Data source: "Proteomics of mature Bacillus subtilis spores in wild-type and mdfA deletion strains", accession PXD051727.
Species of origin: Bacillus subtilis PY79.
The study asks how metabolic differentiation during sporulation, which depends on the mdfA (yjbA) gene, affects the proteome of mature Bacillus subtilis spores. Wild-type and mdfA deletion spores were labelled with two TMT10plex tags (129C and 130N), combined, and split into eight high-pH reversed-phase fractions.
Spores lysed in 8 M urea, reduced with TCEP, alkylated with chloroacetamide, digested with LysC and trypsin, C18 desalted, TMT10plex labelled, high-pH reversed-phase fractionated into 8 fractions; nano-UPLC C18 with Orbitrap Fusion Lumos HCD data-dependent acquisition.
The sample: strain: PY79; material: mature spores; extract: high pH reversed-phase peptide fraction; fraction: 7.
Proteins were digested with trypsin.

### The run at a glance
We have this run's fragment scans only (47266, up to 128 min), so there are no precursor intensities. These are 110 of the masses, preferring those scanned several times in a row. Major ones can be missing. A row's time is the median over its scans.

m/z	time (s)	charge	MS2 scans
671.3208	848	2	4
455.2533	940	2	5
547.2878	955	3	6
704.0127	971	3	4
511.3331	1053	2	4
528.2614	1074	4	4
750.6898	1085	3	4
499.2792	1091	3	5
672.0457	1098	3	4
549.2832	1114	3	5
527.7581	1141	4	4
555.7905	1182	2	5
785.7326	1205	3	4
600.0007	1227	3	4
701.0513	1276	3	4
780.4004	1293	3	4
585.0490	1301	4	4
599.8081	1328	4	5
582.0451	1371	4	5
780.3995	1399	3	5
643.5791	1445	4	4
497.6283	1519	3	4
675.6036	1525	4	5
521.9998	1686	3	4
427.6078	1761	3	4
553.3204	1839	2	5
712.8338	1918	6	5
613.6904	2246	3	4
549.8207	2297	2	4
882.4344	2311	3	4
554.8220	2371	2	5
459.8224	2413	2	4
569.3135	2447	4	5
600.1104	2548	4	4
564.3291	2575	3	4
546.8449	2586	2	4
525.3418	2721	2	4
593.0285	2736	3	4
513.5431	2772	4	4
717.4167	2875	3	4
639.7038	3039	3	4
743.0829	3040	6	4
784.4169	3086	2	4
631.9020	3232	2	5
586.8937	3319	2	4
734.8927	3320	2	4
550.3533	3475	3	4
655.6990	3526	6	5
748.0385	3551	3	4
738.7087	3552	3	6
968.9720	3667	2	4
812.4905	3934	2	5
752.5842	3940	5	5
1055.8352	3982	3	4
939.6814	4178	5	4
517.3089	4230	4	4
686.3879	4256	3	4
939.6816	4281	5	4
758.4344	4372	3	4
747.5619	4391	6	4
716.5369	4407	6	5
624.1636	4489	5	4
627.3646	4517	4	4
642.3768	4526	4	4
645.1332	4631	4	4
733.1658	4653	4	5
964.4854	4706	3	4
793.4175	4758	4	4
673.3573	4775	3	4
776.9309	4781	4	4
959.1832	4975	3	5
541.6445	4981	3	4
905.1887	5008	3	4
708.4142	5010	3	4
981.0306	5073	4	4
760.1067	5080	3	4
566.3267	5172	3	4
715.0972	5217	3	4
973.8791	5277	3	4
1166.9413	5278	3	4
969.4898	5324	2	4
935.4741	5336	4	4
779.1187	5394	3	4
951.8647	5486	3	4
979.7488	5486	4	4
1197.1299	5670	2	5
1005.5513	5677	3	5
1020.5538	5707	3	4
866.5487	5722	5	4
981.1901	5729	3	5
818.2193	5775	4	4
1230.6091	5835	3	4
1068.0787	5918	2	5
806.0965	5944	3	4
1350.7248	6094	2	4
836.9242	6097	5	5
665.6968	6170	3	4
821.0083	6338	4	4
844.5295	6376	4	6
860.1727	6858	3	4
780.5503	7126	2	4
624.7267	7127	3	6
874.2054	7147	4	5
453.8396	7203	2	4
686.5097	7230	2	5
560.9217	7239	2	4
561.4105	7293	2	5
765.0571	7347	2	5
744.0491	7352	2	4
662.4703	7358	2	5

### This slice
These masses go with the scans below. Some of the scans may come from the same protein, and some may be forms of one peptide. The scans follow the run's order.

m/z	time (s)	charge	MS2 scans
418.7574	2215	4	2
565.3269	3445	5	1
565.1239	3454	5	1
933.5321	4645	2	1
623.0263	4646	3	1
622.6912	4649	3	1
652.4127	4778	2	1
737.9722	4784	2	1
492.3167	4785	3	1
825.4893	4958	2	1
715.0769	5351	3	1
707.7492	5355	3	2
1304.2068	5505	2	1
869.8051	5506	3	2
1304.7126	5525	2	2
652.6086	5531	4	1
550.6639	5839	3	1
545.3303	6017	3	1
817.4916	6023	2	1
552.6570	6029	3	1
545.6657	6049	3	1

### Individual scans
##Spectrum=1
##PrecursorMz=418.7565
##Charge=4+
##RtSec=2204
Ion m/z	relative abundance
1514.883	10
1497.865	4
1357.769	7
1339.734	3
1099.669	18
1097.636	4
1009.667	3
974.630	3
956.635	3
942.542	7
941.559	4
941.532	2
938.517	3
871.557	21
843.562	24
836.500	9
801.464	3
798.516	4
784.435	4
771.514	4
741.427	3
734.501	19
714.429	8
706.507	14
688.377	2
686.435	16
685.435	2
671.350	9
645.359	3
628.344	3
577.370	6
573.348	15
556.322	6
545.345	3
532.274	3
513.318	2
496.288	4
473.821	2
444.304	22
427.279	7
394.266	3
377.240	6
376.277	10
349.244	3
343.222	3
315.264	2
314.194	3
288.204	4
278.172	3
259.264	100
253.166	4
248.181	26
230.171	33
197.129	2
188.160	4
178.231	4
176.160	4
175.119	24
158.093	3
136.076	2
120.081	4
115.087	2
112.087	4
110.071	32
Top candidate: (tmt)-FK(tmt)HIDELRR (confidence 99%)
Fragment assignments:
cleaved tag 230.17
imm. H 110.07
a3 843.56
y1 175.12
y3 444.30
b3 871.56
b2 734.50
b5 1099.67
y4 573.35
a2 706.51
y5-NH3 671.35
y3-NH3 427.28
b1 377.24
y4-NH3 556.32
imm. F 120.08
imm. R-NH3 112.09
y6-NH3 784.44
y4-H2O++ 278.17
y6 801.46
y2-NH3 314.19
y7 938.52
y1-NH3 158.09
a1 349.24
y5 688.38

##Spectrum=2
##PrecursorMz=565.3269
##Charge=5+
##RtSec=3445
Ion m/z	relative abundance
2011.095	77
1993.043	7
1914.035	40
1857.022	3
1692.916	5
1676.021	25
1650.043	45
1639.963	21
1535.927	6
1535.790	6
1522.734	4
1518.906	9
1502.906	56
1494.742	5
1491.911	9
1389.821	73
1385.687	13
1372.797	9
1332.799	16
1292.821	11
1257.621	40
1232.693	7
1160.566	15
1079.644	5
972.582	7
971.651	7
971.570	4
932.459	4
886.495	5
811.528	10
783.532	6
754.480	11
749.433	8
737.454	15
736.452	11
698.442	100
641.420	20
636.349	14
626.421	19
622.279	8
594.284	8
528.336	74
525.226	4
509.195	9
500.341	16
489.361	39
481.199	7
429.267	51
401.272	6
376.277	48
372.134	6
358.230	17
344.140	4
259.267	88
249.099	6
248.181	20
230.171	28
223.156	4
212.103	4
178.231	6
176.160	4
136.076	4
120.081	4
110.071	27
Top candidate: (tmt)-QAVIGLPGGC(cam)HLGPRPIDQHIK(tmt) with an M+1 precursor (confidence 99%)
Fragment assignments:
b5 698.44
y16 2011.10
b3 528.34
y10 1389.82
y11 1502.91
b2 429.27
y1 376.28
y15 1914.04
y2 489.36
cleaved tag 230.17
imm. H 110.07
y12 1639.96
b4 641.42
y3 626.42
b1 358.23
y9 1332.80
a3 500.34
y4-NH3 737.45
y4 754.48
b6 811.53
internal-PGGC(cam)H 509.20
y10-NH3 1372.80
internal-PGGC(cam)HL 622.28
y21++ 1232.69
a6 783.53
a2 401.27
internal-PGGC(cam) 372.13
y7 1079.64
internal-PGG 212.10
y14 1857.02

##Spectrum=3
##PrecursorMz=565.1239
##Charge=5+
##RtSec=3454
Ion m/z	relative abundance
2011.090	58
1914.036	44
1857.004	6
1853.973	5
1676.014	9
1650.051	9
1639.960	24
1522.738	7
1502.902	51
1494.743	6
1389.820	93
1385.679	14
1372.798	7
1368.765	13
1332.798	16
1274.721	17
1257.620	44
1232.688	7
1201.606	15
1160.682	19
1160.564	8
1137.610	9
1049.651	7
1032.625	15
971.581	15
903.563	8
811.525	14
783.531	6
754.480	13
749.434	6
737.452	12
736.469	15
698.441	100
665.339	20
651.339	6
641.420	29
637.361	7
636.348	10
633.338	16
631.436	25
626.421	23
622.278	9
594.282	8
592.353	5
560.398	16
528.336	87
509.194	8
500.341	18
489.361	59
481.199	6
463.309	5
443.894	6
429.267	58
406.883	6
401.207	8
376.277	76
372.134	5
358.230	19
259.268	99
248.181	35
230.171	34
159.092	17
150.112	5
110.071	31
Top candidate: (tmt)-QAVIGLPGGC(cam)HLGPRPIDQHIK(tmt) (confidence 99%)
Fragment assignments:
b5 698.44
y10 1389.82
b3 528.34
y1 376.28
y2 489.36
b2 429.27
y16 2011.09
y11 1502.90
y15 1914.04
cleaved tag 230.17
imm. H 110.07
b4 641.42
y12 1639.96
y3 626.42
b1 358.23
a3 500.34
y9 1332.80
y4-H2O 736.47
b6 811.53
y4 754.48
y4-NH3 737.45
internal-PGGC(cam)HL 622.28
internal-PGGC(cam)H 509.19
y10-NH3 1372.80
y21++ 1232.69
y14 1857.00
a6 783.53
internal-PGGC(cam) 372.13

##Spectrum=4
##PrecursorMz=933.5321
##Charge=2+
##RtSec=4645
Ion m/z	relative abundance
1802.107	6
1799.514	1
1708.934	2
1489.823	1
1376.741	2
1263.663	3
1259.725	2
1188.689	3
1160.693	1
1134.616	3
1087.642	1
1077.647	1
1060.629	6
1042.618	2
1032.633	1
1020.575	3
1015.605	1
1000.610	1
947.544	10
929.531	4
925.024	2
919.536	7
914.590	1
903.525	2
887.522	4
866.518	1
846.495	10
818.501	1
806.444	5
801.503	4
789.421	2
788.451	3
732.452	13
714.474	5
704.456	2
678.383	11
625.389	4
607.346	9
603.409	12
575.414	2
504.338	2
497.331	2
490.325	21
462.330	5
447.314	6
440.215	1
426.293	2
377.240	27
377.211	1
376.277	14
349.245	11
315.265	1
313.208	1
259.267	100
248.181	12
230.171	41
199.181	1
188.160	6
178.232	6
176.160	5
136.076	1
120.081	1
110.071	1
Top candidate: (tmt)-FILENTLQAC(cam)AK(tmt) (confidence 99%)
Fragment assignments:
cleaved tag 230.17
b1 377.24
b2 490.33
y1 376.28
b4 732.45
b3 603.41
y4 678.38
a1 349.25
b5 846.50
b6 947.54
y3 607.35
y2 447.31
b7 1060.63
a2 462.33
y5 806.44
b6-H2O 929.53
y9 1263.66
y7 1020.58
b8 1188.69
y8 1134.62
y5-NH3 789.42
y10 1376.74
a4 704.46
b7-H2O 1042.62
prec-NH3++ 925.02
a3 575.41
b9 1259.73
y11 1489.82
a5 818.50
a8 1160.69
a7 1032.63
imm. F 120.08

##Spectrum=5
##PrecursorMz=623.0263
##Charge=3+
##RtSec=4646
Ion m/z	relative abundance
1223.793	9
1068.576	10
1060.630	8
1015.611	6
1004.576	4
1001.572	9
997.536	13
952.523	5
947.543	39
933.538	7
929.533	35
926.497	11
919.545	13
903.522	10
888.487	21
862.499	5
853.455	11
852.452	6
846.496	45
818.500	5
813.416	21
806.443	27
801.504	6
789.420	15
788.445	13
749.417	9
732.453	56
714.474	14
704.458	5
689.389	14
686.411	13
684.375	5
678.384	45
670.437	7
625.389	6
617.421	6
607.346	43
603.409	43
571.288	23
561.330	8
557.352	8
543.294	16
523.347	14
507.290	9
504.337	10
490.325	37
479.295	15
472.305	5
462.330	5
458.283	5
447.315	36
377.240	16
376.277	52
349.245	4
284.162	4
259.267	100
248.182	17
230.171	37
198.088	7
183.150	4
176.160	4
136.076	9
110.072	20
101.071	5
Top candidate: (tmt)-FILENTLQAC(cam)AK(tmt) with an M+1 precursor (confidence 99%)
Fragment assignments:
b4 732.45
y1 376.28
y4 678.38
b5 846.50
y3 607.35
b3 603.41
b6 947.54
b2 490.33
cleaved tag 230.17
y2 447.32
b6-H2O 929.53
y5 806.44
b1 377.24
y5-NH3 789.42
a6 919.55
b7 1060.63
prec++ 933.54
imm. Q 101.07
a4 704.46
a2 462.33
a5 818.50
a1 349.25

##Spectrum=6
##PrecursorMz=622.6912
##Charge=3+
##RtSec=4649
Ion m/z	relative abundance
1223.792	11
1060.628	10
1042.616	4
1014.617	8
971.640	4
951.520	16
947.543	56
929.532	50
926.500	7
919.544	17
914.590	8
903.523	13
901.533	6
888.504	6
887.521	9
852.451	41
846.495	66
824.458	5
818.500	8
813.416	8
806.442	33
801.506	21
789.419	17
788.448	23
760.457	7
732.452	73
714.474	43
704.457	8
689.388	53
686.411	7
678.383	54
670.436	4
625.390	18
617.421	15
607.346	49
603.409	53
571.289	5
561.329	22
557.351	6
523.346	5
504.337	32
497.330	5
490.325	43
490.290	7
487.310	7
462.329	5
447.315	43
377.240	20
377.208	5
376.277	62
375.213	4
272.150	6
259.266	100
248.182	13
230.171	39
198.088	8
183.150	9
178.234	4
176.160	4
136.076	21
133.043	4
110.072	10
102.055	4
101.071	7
Same neutral mass as scan 4, at another charge and at about the same time. Shared peaks include scan 4's b5, b6, b7, y1, y2, y3, y4 and y5.
Top candidate: (tmt)-FILENTLQAC(cam)AK(tmt) (confidence 99%)
Fragment assignments:
b4 732.45
b5 846.50
y1 376.28
b6 947.54
y4 678.38
b3 603.41
b6-H2O 929.53
y3 607.35
b2 490.33
y2 447.32
cleaved tag 230.17
y5 806.44
b1 377.24
a6 919.54
y5-NH3 789.42
b7 1060.63
a5 818.50
a4 704.46
imm. Q 101.07
a2 462.33
imm. C(cam) 133.04
b7-H2O 1042.62
imm. E 102.06

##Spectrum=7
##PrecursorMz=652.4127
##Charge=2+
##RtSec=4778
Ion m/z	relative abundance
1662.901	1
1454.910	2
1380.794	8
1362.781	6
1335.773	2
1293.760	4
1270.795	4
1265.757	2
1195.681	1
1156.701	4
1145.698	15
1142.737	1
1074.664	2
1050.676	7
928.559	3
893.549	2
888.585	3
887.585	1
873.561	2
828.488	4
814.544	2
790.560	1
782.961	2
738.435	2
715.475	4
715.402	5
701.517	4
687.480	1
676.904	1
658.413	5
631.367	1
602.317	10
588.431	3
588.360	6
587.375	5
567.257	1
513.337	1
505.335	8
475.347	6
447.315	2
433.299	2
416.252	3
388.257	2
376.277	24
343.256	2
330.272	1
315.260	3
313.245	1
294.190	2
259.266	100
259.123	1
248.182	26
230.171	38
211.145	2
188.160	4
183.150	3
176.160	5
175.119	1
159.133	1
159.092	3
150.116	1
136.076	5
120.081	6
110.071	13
Top candidate: (tmt)-WADLIVK(tmt) with an M+1 precursor (confidence 98%)
Fragment assignments:
cleaved tag 230.17
y1 376.28
b3 602.32
y2 475.35
b4 715.40
b5 828.49
y4 701.52
b1 416.25
y6 13C 888.59
imm. W 159.09
y3 588.43
a1 388.26
y6 887.59

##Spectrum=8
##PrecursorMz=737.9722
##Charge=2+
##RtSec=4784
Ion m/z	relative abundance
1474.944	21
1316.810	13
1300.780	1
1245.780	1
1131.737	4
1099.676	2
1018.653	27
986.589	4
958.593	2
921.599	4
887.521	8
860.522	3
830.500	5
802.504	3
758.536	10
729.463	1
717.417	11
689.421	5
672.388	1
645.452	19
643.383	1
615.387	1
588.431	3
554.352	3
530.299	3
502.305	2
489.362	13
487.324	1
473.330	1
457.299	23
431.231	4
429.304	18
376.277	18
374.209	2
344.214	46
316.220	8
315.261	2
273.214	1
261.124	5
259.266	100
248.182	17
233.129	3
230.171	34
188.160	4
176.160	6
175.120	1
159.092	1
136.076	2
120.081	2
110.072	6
Top candidate: (tmt)-NLPYIGVLK(tmt) (confidence 99%)
Fragment assignments:
b1 344.21
cleaved tag 230.17
y7 1018.65
b2 457.30
prec 1474.94
y4 645.45
y1 376.28
a2 429.30
y2 489.36
b4 717.42
y5 758.54
a1 316.22
b6 887.52
a4 689.42
b5 830.50
internal-PY 261.12
y6 921.60
b7 986.59
y8 1131.74
internal-PYIG 431.23
internal-PY-CO 233.13
y3 588.43
a5 802.50
internal-PYIGV 530.30
b3 554.35
internal-LPY 374.21
imm. Y 136.08
b8 1099.68
a7 958.59
prec-NH3++ 729.46
internal-PYIGVL 643.38

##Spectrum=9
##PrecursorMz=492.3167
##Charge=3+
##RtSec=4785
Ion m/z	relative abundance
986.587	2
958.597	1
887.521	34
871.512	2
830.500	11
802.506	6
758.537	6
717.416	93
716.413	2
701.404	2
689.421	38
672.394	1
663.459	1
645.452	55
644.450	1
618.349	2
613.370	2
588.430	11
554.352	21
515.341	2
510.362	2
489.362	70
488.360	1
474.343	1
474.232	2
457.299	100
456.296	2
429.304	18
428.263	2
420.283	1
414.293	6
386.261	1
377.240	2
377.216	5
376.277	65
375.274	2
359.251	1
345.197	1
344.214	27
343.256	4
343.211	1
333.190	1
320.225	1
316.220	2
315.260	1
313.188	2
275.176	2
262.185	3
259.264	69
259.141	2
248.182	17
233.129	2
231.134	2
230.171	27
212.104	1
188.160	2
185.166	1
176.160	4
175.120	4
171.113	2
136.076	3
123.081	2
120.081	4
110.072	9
Same neutral mass as scan 8, in a different charge state and at about the same time. Shared peaks include scan 8's b5, b6, b7, y1, y2, y3, y4 and y5.
Top candidate: (tmt)-NLPYIGVLK(tmt) (confidence 99%)
Fragment assignments:
b2 457.30
b4 717.42
y2 489.36
y1 376.28
y4 645.45
a4 689.42
b6 887.52
b1 344.21
cleaved tag 230.17
b3 554.35
a2 429.30
y3 588.43
b5 830.50
a5 802.51
y5 758.54
imm. Y 136.08
a1 316.22
b7 986.59
internal-IG 171.11
y1-NH3 359.25
a7 958.60

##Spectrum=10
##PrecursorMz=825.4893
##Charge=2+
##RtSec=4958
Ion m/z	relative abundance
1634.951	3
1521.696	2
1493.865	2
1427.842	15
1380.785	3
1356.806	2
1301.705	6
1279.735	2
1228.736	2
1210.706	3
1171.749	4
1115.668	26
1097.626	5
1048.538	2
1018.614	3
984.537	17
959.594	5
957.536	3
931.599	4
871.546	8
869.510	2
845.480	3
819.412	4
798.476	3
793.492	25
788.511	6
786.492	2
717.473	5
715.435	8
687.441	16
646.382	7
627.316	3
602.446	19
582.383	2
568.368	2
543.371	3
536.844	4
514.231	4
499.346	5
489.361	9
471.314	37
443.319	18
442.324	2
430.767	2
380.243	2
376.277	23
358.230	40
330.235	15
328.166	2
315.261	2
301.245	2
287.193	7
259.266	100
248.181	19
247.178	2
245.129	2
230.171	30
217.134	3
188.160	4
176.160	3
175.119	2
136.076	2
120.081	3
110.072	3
Top candidate: (tmt)-GALPFM(ox)ADLIK(tmt) (confidence 99%)
Fragment assignments:
b2 358.23
b3 471.31
cleaved tag 230.17
y8-CH4SO 1115.67
prec-CH4SO++ 793.49
y1 376.28
y3 602.45
a3 443.32
b8-CH4SO 984.54
a5 687.44
a2 330.24
y2 489.36
b5 715.44
y6-CH4SO 871.55
b1 287.19
y5 788.51
y4 717.47
b9-CH4SO 1097.63
b10-CH4SO 1210.71
y7-CH4SO 1018.61
imm. F 120.08
b6-CH4SO 798.48
b7-CH4SO 869.51
b8 1048.54
b4 568.37

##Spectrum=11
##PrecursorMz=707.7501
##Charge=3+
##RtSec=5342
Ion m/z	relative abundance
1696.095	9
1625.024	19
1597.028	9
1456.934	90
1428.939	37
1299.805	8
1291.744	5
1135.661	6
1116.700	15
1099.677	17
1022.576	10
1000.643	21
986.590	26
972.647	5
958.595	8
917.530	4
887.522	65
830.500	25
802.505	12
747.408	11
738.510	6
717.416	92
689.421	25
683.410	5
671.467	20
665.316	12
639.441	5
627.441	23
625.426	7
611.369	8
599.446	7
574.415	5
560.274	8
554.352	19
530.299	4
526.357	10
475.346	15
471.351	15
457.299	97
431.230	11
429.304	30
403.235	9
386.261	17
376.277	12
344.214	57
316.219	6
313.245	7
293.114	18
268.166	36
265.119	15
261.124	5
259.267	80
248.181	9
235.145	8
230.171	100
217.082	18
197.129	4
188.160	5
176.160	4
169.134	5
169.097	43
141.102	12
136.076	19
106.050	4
Relative to scan 8, this peptide measures about 646.30 Da heavier. The peaks in common include scan 8's b1, b2, b3, b4, b5, b6, b7 and b8. Shifted by that mass: that scan's y1 to 1022.58 (y7 here), y2 to 1135.66 (y8 here), y4 to 1291.74 (y10 here).
Top candidate: (tmt)-NLPYIGVLK(tmt)PAVYES (confidence 99%)
Fragment assignments:
cleaved tag 230.17
b2 457.30
b4 717.42
b9 1456.93
b6 887.52
b1 344.21
internal-PA 169.10
a9 1428.94
internal-PAV 268.17
a2 429.30
b7 986.59
a4 689.42
b5 830.50
internal-GVLK(tmt) 627.44
imm. Y 136.08
b3 554.35
b11 1625.02
y2-H2O 217.08
internal-YE 293.11
b8 1099.68
internal-YE-CO 265.12
internal-LK(tmt) 471.35
y6 665.32
a5 802.51
internal-PA-CO 141.10
internal-PYIG 431.23
y7 1022.58
a3 526.36
a11 1597.03
internal-PAVYE 560.27
a7 958.60
internal-K(tmt)PAV 625.43
y8 1135.66
a1 316.22
internal-LK(tmt)PA 639.44
internal-PY 261.12
y10 1291.74
internal-PYIGV 530.30
y1 106.05

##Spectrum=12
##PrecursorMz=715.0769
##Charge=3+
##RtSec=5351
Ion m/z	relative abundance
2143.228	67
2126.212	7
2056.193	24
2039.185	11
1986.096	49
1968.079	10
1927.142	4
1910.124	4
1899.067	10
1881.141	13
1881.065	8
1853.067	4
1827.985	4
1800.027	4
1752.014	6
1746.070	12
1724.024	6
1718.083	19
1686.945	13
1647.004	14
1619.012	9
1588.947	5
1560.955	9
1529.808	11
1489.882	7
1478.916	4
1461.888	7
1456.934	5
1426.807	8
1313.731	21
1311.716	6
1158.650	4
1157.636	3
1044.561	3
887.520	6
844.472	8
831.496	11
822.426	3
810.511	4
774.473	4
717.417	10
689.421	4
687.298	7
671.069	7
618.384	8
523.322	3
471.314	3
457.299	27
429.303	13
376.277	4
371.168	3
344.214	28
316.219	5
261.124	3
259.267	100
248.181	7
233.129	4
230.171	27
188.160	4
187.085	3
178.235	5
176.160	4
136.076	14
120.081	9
Top candidate: not identified

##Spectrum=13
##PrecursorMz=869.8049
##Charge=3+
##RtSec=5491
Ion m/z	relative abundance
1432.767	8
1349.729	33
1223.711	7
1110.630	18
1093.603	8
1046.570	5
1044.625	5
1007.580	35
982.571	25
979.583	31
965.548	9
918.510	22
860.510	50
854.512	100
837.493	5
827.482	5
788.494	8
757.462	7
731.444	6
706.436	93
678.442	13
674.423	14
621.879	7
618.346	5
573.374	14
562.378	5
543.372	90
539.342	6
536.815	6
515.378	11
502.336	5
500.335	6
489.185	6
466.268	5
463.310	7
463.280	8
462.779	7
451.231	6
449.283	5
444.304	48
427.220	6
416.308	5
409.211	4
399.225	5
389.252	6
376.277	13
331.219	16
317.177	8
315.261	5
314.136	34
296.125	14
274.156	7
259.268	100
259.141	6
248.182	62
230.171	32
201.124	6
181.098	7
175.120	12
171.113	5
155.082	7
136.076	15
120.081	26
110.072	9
Top candidate: (tmt)-TLVYPGFPTDLQQPM(ox)TALLTR (confidence 99%)
Fragment assignments:
y8-CH4SO 854.51
b4 706.44
b3 543.37
b6 860.51
b2 444.30
b7 1007.58
internal-PTD 314.14
cleaved tag 230.17
a7 979.58
imm. F 120.08
y9-CH4SO 982.57
y8 918.51
y10-CH4SO 1110.63
b1 331.22
imm. Y 136.08
internal-PTD-H2O 296.13
y6 674.42
y5 573.37
a4 678.44
y1 175.12
a3 515.38
internal-PG 155.08
y7-CH4SO 757.46
y11-CH4SO 1223.71
y2-NH3 259.14
internal-PTDL 427.22
y3 389.25
y4 502.34
y9 1046.57
a2 416.31

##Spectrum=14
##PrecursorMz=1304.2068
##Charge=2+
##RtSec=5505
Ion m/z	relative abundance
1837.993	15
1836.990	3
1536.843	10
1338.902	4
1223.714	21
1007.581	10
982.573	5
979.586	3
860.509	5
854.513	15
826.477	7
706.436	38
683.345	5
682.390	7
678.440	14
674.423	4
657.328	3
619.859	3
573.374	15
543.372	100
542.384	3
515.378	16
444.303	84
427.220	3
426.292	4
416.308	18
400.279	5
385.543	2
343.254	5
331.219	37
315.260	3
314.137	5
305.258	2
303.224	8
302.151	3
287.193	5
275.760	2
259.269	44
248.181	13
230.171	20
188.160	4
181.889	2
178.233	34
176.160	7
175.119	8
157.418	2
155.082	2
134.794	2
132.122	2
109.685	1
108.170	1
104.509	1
Same neutral mass as scan 13, in a different charge state and at about the same time. Recurring here: that scan's b2, b3, b4, b6, b7, y1, y5 and y6.
Top candidate: (tmt)-TLVYPGFPTDLQQPM(ox)TALLTR (confidence 90%)
Fragment assignments:
b3 543.37
b2 444.30
b4 706.44
b1 331.22
y11-CH4SO 1223.71
cleaved tag 230.17
a2 416.31
a3 515.38
y8-CH4SO 854.51
y17-CH4SO 1837.99
y5 573.37
a4 678.44
b7 1007.58
y14-CH4SO 1536.84
y1 175.12
a1 303.22
b6 860.51
y9-CH4SO 982.57
internal-PTD 314.14
b2-H2O 426.29
y6 674.42
a7 979.59
internal-PTDL 427.22
internal-PGF 302.15
internal-PG 155.08

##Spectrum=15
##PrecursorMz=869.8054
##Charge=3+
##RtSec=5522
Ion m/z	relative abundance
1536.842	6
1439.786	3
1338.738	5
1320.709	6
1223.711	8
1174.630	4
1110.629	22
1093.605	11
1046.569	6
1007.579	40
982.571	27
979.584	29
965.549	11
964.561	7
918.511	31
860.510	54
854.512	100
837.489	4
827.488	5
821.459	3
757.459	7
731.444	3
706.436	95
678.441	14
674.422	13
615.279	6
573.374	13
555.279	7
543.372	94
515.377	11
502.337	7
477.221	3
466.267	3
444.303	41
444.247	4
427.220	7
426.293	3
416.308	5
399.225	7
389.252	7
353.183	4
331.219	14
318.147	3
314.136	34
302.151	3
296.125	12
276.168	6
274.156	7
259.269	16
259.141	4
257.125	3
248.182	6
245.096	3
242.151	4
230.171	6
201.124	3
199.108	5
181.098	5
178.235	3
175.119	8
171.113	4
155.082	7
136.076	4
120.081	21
The same precursor as scan 13. Recurring here: that scan's b7, y1, y3, y4, y5, y6, y8 and y9.
Top candidate: (tmt)-TLVYPGFPTDLQQPM(ox)TALLTR (confidence 99%)
Fragment assignments:
y8-CH4SO 854.51
b4 706.44
b3 543.37
b6 860.51
b2 444.30
b7 1007.58
internal-PTD 314.14
y8 918.51
a7 979.58
y9-CH4SO 982.57
y10-CH4SO 1110.63
imm. F 120.08
b1 331.22
a4 678.44
y6 674.42
y5 573.37
internal-PTD-H2O 296.13
a3 515.38
y1 175.12
y11-CH4SO 1223.71
y3 389.25
internal-PG 155.08
y4 502.34
internal-PTDL 427.22
y7-CH4SO 757.46
internal-PTDLQ 555.28
internal-PGFPTD 615.28
cleaved tag 230.17
y9 1046.57
y14-CH4SO 1536.84
b10 1320.71
y2 276.17
internal-PT-H2O 181.10
a2 416.31
y12-CH4SO 1338.74
internal-PT 199.11
internal-PT-CO 171.11
imm. Y 136.08
y10 1174.63
internal-LQ 242.15
y2-NH3 259.14
y7 821.46
internal-PGF 302.15
internal-PM(ox) 245.10
b2-H2O 426.29
internal-QQ 257.13
y13-CH4SO 1439.79
internal-YPG 318.15

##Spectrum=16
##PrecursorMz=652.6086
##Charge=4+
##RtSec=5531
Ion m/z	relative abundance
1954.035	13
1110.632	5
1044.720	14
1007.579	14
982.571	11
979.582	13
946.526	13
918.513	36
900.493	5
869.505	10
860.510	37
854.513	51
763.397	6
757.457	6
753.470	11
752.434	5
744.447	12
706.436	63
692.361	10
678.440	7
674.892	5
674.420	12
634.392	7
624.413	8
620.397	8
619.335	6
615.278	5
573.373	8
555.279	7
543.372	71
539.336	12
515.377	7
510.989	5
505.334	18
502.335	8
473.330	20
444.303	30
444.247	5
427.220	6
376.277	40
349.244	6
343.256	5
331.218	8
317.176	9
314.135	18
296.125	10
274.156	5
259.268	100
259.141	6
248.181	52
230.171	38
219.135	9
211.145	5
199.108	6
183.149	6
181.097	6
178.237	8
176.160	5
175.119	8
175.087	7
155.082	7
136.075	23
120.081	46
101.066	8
The same neutral mass as scan 14, at another charge and at about the same time. Recurring here: that scan's b2, b3, b4, b6, b7, y1, y5 and y6.
Top candidate: (tmt)-TLVYPGFPTDLQQPM(ox)TALLTR (confidence 99%)
Fragment assignments:
b3 543.37
b4 706.44
y8-CH4SO 854.51
imm. F 120.08
cleaved tag 230.17
b6 860.51
y8 918.51
b2 444.30
imm. Y 136.08
internal-PTD 314.14
b7 1007.58
a7 979.58
y6 674.42
y9-CH4SO 982.57
internal-PTD-H2O 296.13
y4 502.34
b1 331.22
y5 573.37
y1 175.12
a4 678.44
internal-PTDLQ 555.28
a3 515.38
y7-CH4SO 757.46
internal-PTDL 427.22
y2-NH3 259.14
y10-CH4SO 1110.63
internal-PGFPTD 615.28
y8-H2O 900.49

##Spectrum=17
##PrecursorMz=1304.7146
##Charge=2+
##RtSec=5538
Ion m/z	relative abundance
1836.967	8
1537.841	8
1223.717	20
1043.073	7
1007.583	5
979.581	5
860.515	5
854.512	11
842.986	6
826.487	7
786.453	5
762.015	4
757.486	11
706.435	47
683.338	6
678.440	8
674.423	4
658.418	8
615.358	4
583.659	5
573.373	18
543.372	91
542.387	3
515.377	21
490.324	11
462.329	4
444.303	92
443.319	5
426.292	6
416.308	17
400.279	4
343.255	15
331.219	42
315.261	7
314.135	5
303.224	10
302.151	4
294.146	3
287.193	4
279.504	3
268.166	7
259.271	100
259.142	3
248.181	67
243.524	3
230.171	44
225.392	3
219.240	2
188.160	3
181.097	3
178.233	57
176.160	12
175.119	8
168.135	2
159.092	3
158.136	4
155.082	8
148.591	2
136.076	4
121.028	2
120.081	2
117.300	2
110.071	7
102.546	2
Top candidate: (tmt)-TLVYPGFPTDLQQPM(ox)TALLTR with an M+1 precursor (confidence 75%)
Fragment assignments:
b2 444.30
b3 543.37
b4 706.44
cleaved tag 230.17
b1 331.22
a3 515.38
y11-CH4SO 1223.72
y5 573.37
a2 416.31
y8-CH4SO 854.51
a1 303.22
a4 678.44
y1 175.12
internal-PG 155.08
internal-PTDLQQ 683.34
b2-H2O 426.29
internal-PTD 314.14
b7 1007.58
b6 860.52
a7 979.58
y6 674.42
internal-PGF 302.15
imm. Y 136.08
y2-NH3 259.14
imm. F 120.08

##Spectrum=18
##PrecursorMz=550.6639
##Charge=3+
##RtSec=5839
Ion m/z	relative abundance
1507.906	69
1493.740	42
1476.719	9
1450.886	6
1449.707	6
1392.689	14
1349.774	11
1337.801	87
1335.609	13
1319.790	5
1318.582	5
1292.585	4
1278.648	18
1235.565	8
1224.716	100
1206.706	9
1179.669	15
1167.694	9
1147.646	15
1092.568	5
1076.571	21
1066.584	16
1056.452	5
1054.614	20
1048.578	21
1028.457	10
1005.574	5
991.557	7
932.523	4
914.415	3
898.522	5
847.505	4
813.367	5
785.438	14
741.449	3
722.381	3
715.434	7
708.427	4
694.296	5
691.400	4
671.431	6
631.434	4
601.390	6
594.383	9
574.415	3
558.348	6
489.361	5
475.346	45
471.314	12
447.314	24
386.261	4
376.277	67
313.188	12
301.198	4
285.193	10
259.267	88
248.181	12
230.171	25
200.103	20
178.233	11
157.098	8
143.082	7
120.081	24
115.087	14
Same neutral mass as scan 10, at another charge, but 15 min later. The peaks in common include that scan's b3, b5, y1 and y2.
Top candidate: (tmt)-GALPFM(ox)ADLIK(tmt) (confidence 85%)
Fragment assignments:
y1 376.28
cleaved tag 230.17
imm. F 120.08
y8 1179.67
b3 471.31
b5 715.43
y2 489.36

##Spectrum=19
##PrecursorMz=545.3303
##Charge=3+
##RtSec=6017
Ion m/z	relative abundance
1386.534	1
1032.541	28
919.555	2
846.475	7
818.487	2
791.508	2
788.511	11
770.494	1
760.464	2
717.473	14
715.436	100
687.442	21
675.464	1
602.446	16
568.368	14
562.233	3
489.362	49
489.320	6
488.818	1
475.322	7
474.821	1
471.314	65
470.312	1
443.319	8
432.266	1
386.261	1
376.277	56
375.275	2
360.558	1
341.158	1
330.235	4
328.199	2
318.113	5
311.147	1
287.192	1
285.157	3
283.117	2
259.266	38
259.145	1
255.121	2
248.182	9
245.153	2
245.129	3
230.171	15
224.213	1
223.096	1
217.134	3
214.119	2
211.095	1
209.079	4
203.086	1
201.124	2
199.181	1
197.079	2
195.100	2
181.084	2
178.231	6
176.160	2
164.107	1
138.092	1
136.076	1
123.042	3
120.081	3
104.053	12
Relative to scan 10, the neutral mass is about 15.99 Da lighter. Recurring here: that scan's b3, b4, b5, y1, y2, y3, y4 and y5. Moved by the same mass: that scan's b8 to 1032.54.
Top candidate: (tmt)-GALPFMADLIK(tmt) (confidence 99%)
Fragment assignments:
b5 715.44
b3 471.31
y1 376.28
y2 489.36
b8 1032.54
a5 687.44
y3 602.45
cleaved tag 230.17
b4 568.37
y4 717.47
imm. M 104.05
y5 788.51
a3 443.32
b6 846.48
internal-MAD 318.11
a2 330.24
internal-PFMAD 562.23
imm. F 120.08
internal-PF-CO 217.13
internal-PF 245.13
a6 818.49
y6 919.56
b1 287.19
internal-MA 203.09
y5-H2O 770.49

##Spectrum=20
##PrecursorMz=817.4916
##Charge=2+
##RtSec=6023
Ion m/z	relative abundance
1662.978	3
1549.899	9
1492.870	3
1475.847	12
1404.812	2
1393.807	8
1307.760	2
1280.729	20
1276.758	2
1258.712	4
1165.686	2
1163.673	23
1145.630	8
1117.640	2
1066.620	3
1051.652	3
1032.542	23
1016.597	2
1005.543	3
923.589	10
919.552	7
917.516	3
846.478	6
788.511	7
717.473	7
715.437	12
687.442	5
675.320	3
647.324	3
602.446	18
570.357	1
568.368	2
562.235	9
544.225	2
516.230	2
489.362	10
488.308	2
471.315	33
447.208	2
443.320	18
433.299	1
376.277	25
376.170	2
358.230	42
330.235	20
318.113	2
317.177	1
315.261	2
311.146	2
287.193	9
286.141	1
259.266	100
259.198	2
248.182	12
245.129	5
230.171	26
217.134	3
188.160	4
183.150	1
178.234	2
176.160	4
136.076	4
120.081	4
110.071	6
The same neutral mass as scan 19, in a different charge state and at about the same time. Shared peaks include scan 19's b6, b8, y1, y2, y3, y4, y5 and y6.
Top candidate: (tmt)-GALPFMADLIK(tmt) (confidence 99%)
Fragment assignments:
b2 358.23
b3 471.32
cleaved tag 230.17
y1 376.28
b8 1032.54
y8 1163.67
a2 330.24
y3 602.45
a3 443.32
b5 715.44
y2 489.36
internal-PFMAD 562.24
b1 287.19
b9 1145.63
y4 717.47
y5 788.51
y6 919.55
b6 846.48
a5 687.44
internal-PF 245.13
imm. F 120.08
b10 1258.71
internal-PFMADL 675.32
y7 1066.62
b7 917.52
internal-PF-CO 217.13
y9 1276.76
internal-PFM 376.17
internal-PFMA 447.21
b4 568.37
internal-MAD 318.11
a1 259.20

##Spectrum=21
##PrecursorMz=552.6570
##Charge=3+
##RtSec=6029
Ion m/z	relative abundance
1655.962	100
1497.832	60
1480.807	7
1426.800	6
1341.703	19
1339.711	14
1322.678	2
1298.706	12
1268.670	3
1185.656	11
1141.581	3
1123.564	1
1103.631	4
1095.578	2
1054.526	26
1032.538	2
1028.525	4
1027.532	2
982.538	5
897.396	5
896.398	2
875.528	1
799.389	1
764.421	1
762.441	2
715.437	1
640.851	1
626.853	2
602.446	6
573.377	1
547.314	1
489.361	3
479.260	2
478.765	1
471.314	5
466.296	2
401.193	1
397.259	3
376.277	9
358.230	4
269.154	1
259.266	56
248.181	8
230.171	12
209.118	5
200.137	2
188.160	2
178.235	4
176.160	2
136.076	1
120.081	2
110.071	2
Compared with scan 19, this peptide measures about 21.98 Da heavier. Recurring here: that scan's b3, b5, y1, y2 and y3. Shifted by that mass: scan 19's b8 to 1054.53.
Top candidate: (tmt)-GALPFMADLIK(tmt) with a sodium ion in place of a proton (+21.982 Da) (unlocalised) (confidence 90%)
Fragment assignments:
prec 1655.96
b8 1054.53
cleaved tag 230.17
y8 1185.66
y1 376.28
y3 602.45
b3 471.31
b2 358.23
y2 489.36
imm. F 120.08
b5 715.44

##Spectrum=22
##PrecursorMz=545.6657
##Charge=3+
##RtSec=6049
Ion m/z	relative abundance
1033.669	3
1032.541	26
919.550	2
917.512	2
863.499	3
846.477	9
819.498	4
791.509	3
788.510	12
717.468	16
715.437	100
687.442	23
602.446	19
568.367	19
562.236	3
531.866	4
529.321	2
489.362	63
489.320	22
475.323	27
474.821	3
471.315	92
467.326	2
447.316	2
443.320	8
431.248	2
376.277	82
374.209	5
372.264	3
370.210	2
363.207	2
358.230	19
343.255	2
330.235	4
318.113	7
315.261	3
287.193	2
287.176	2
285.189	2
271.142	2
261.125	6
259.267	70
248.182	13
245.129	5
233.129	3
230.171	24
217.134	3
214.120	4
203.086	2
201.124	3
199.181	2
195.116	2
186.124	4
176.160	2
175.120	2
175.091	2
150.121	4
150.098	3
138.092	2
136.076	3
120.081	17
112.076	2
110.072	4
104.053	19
Top candidate: (tmt)-GALPFMADLIK(tmt) with an M+1 precursor (confidence 99%)
Fragment assignments:
b5 715.44
b3 471.32
y1 376.28
y2 489.36
b8 1032.54
cleaved tag 230.17
a5 687.44
b4 568.37
imm. M 104.05
b2 358.23
y3 602.45
imm. F 120.08
y4 717.47
y5 788.51
b6 846.48
a3 443.32
internal-MAD 318.11
internal-PF 245.13
a2 330.24
internal-PFMAD 562.24
internal-PF-CO 217.13
b7 917.51
internal-MA-CO 175.09
b1 287.19
internal-MA 203.09
y6 919.55

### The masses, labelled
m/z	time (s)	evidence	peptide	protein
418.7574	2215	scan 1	(tmt)-FK(tmt)HIDELRR	murAB
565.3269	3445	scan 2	(tmt)-QAVIGLPGGC(cam)HLGPRPIDQHIK(tmt) with an M+1 precursor	murAB
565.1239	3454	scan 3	(tmt)-QAVIGLPGGC(cam)HLGPRPIDQHIK(tmt)	murAB
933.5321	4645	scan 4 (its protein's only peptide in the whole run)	(tmt)-FILENTLQAC(cam)AK(tmt)	rsbRB (rests on one peptide)
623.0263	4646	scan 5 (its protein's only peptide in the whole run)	(tmt)-FILENTLQAC(cam)AK(tmt) with an M+1 precursor	rsbRB (rests on one peptide)
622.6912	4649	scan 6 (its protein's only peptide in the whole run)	(tmt)-FILENTLQAC(cam)AK(tmt)	rsbRB (rests on one peptide)
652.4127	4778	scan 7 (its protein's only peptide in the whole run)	(tmt)-WADLIVK(tmt) with an M+1 precursor	rsbRB (rests on one peptide)
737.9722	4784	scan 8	(tmt)-NLPYIGVLK(tmt)	hprT
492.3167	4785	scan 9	(tmt)-NLPYIGVLK(tmt)	hprT
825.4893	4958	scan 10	(tmt)-GALPFM(ox)ADLIK(tmt)	hprT
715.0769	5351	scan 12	unlabelled	-
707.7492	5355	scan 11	(tmt)-NLPYIGVLK(tmt)PAVYES	hprT
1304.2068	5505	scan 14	(tmt)-TLVYPGFPTDLQQPM(ox)TALLTR	murAB
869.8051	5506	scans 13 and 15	(tmt)-TLVYPGFPTDLQQPM(ox)TALLTR	murAB
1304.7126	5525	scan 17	(tmt)-TLVYPGFPTDLQQPM(ox)TALLTR with an M+1 precursor (uncertain)	murAB, if the peptide is right
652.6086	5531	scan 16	(tmt)-TLVYPGFPTDLQQPM(ox)TALLTR	murAB
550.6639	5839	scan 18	(tmt)-GALPFM(ox)ADLIK(tmt)	hprT
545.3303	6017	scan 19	(tmt)-GALPFMADLIK(tmt)	hprT
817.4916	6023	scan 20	(tmt)-GALPFMADLIK(tmt)	hprT
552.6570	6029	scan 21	(tmt)-GALPFMADLIK(tmt) with a sodium ion in place of a proton (+21.982 Da) (unlocalised)	hprT
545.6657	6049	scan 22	(tmt)-GALPFMADLIK(tmt) with an M+1 precursor	hprT

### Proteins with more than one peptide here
- Scans 1, 2, 3, 13, 14, 15 and 16: 3 peptides of UDP-N-acetylglucosamine 1-carboxyvinyltransferase 2 (murAB, P19670). These scans cover residues 107-128, 296-316 and 332-340 of its 429 residues. Scan 17 may belong here too.
- Scans 4, 5, 6 and 7: 2 peptides of RsbT co-antagonist protein RsbRB (rsbRB, O34860). These scans cover residues 127-133 and 191-202 of its 277 residues.
- Scans 8, 9, 10, 11, 18, 19, 20, 21 and 22: 3 peptides of Hypoxanthine-guanine phosphoribosyltransferase (hprT, P37472). These scans cover residues 44-54 and 166-180 of its 180 residues.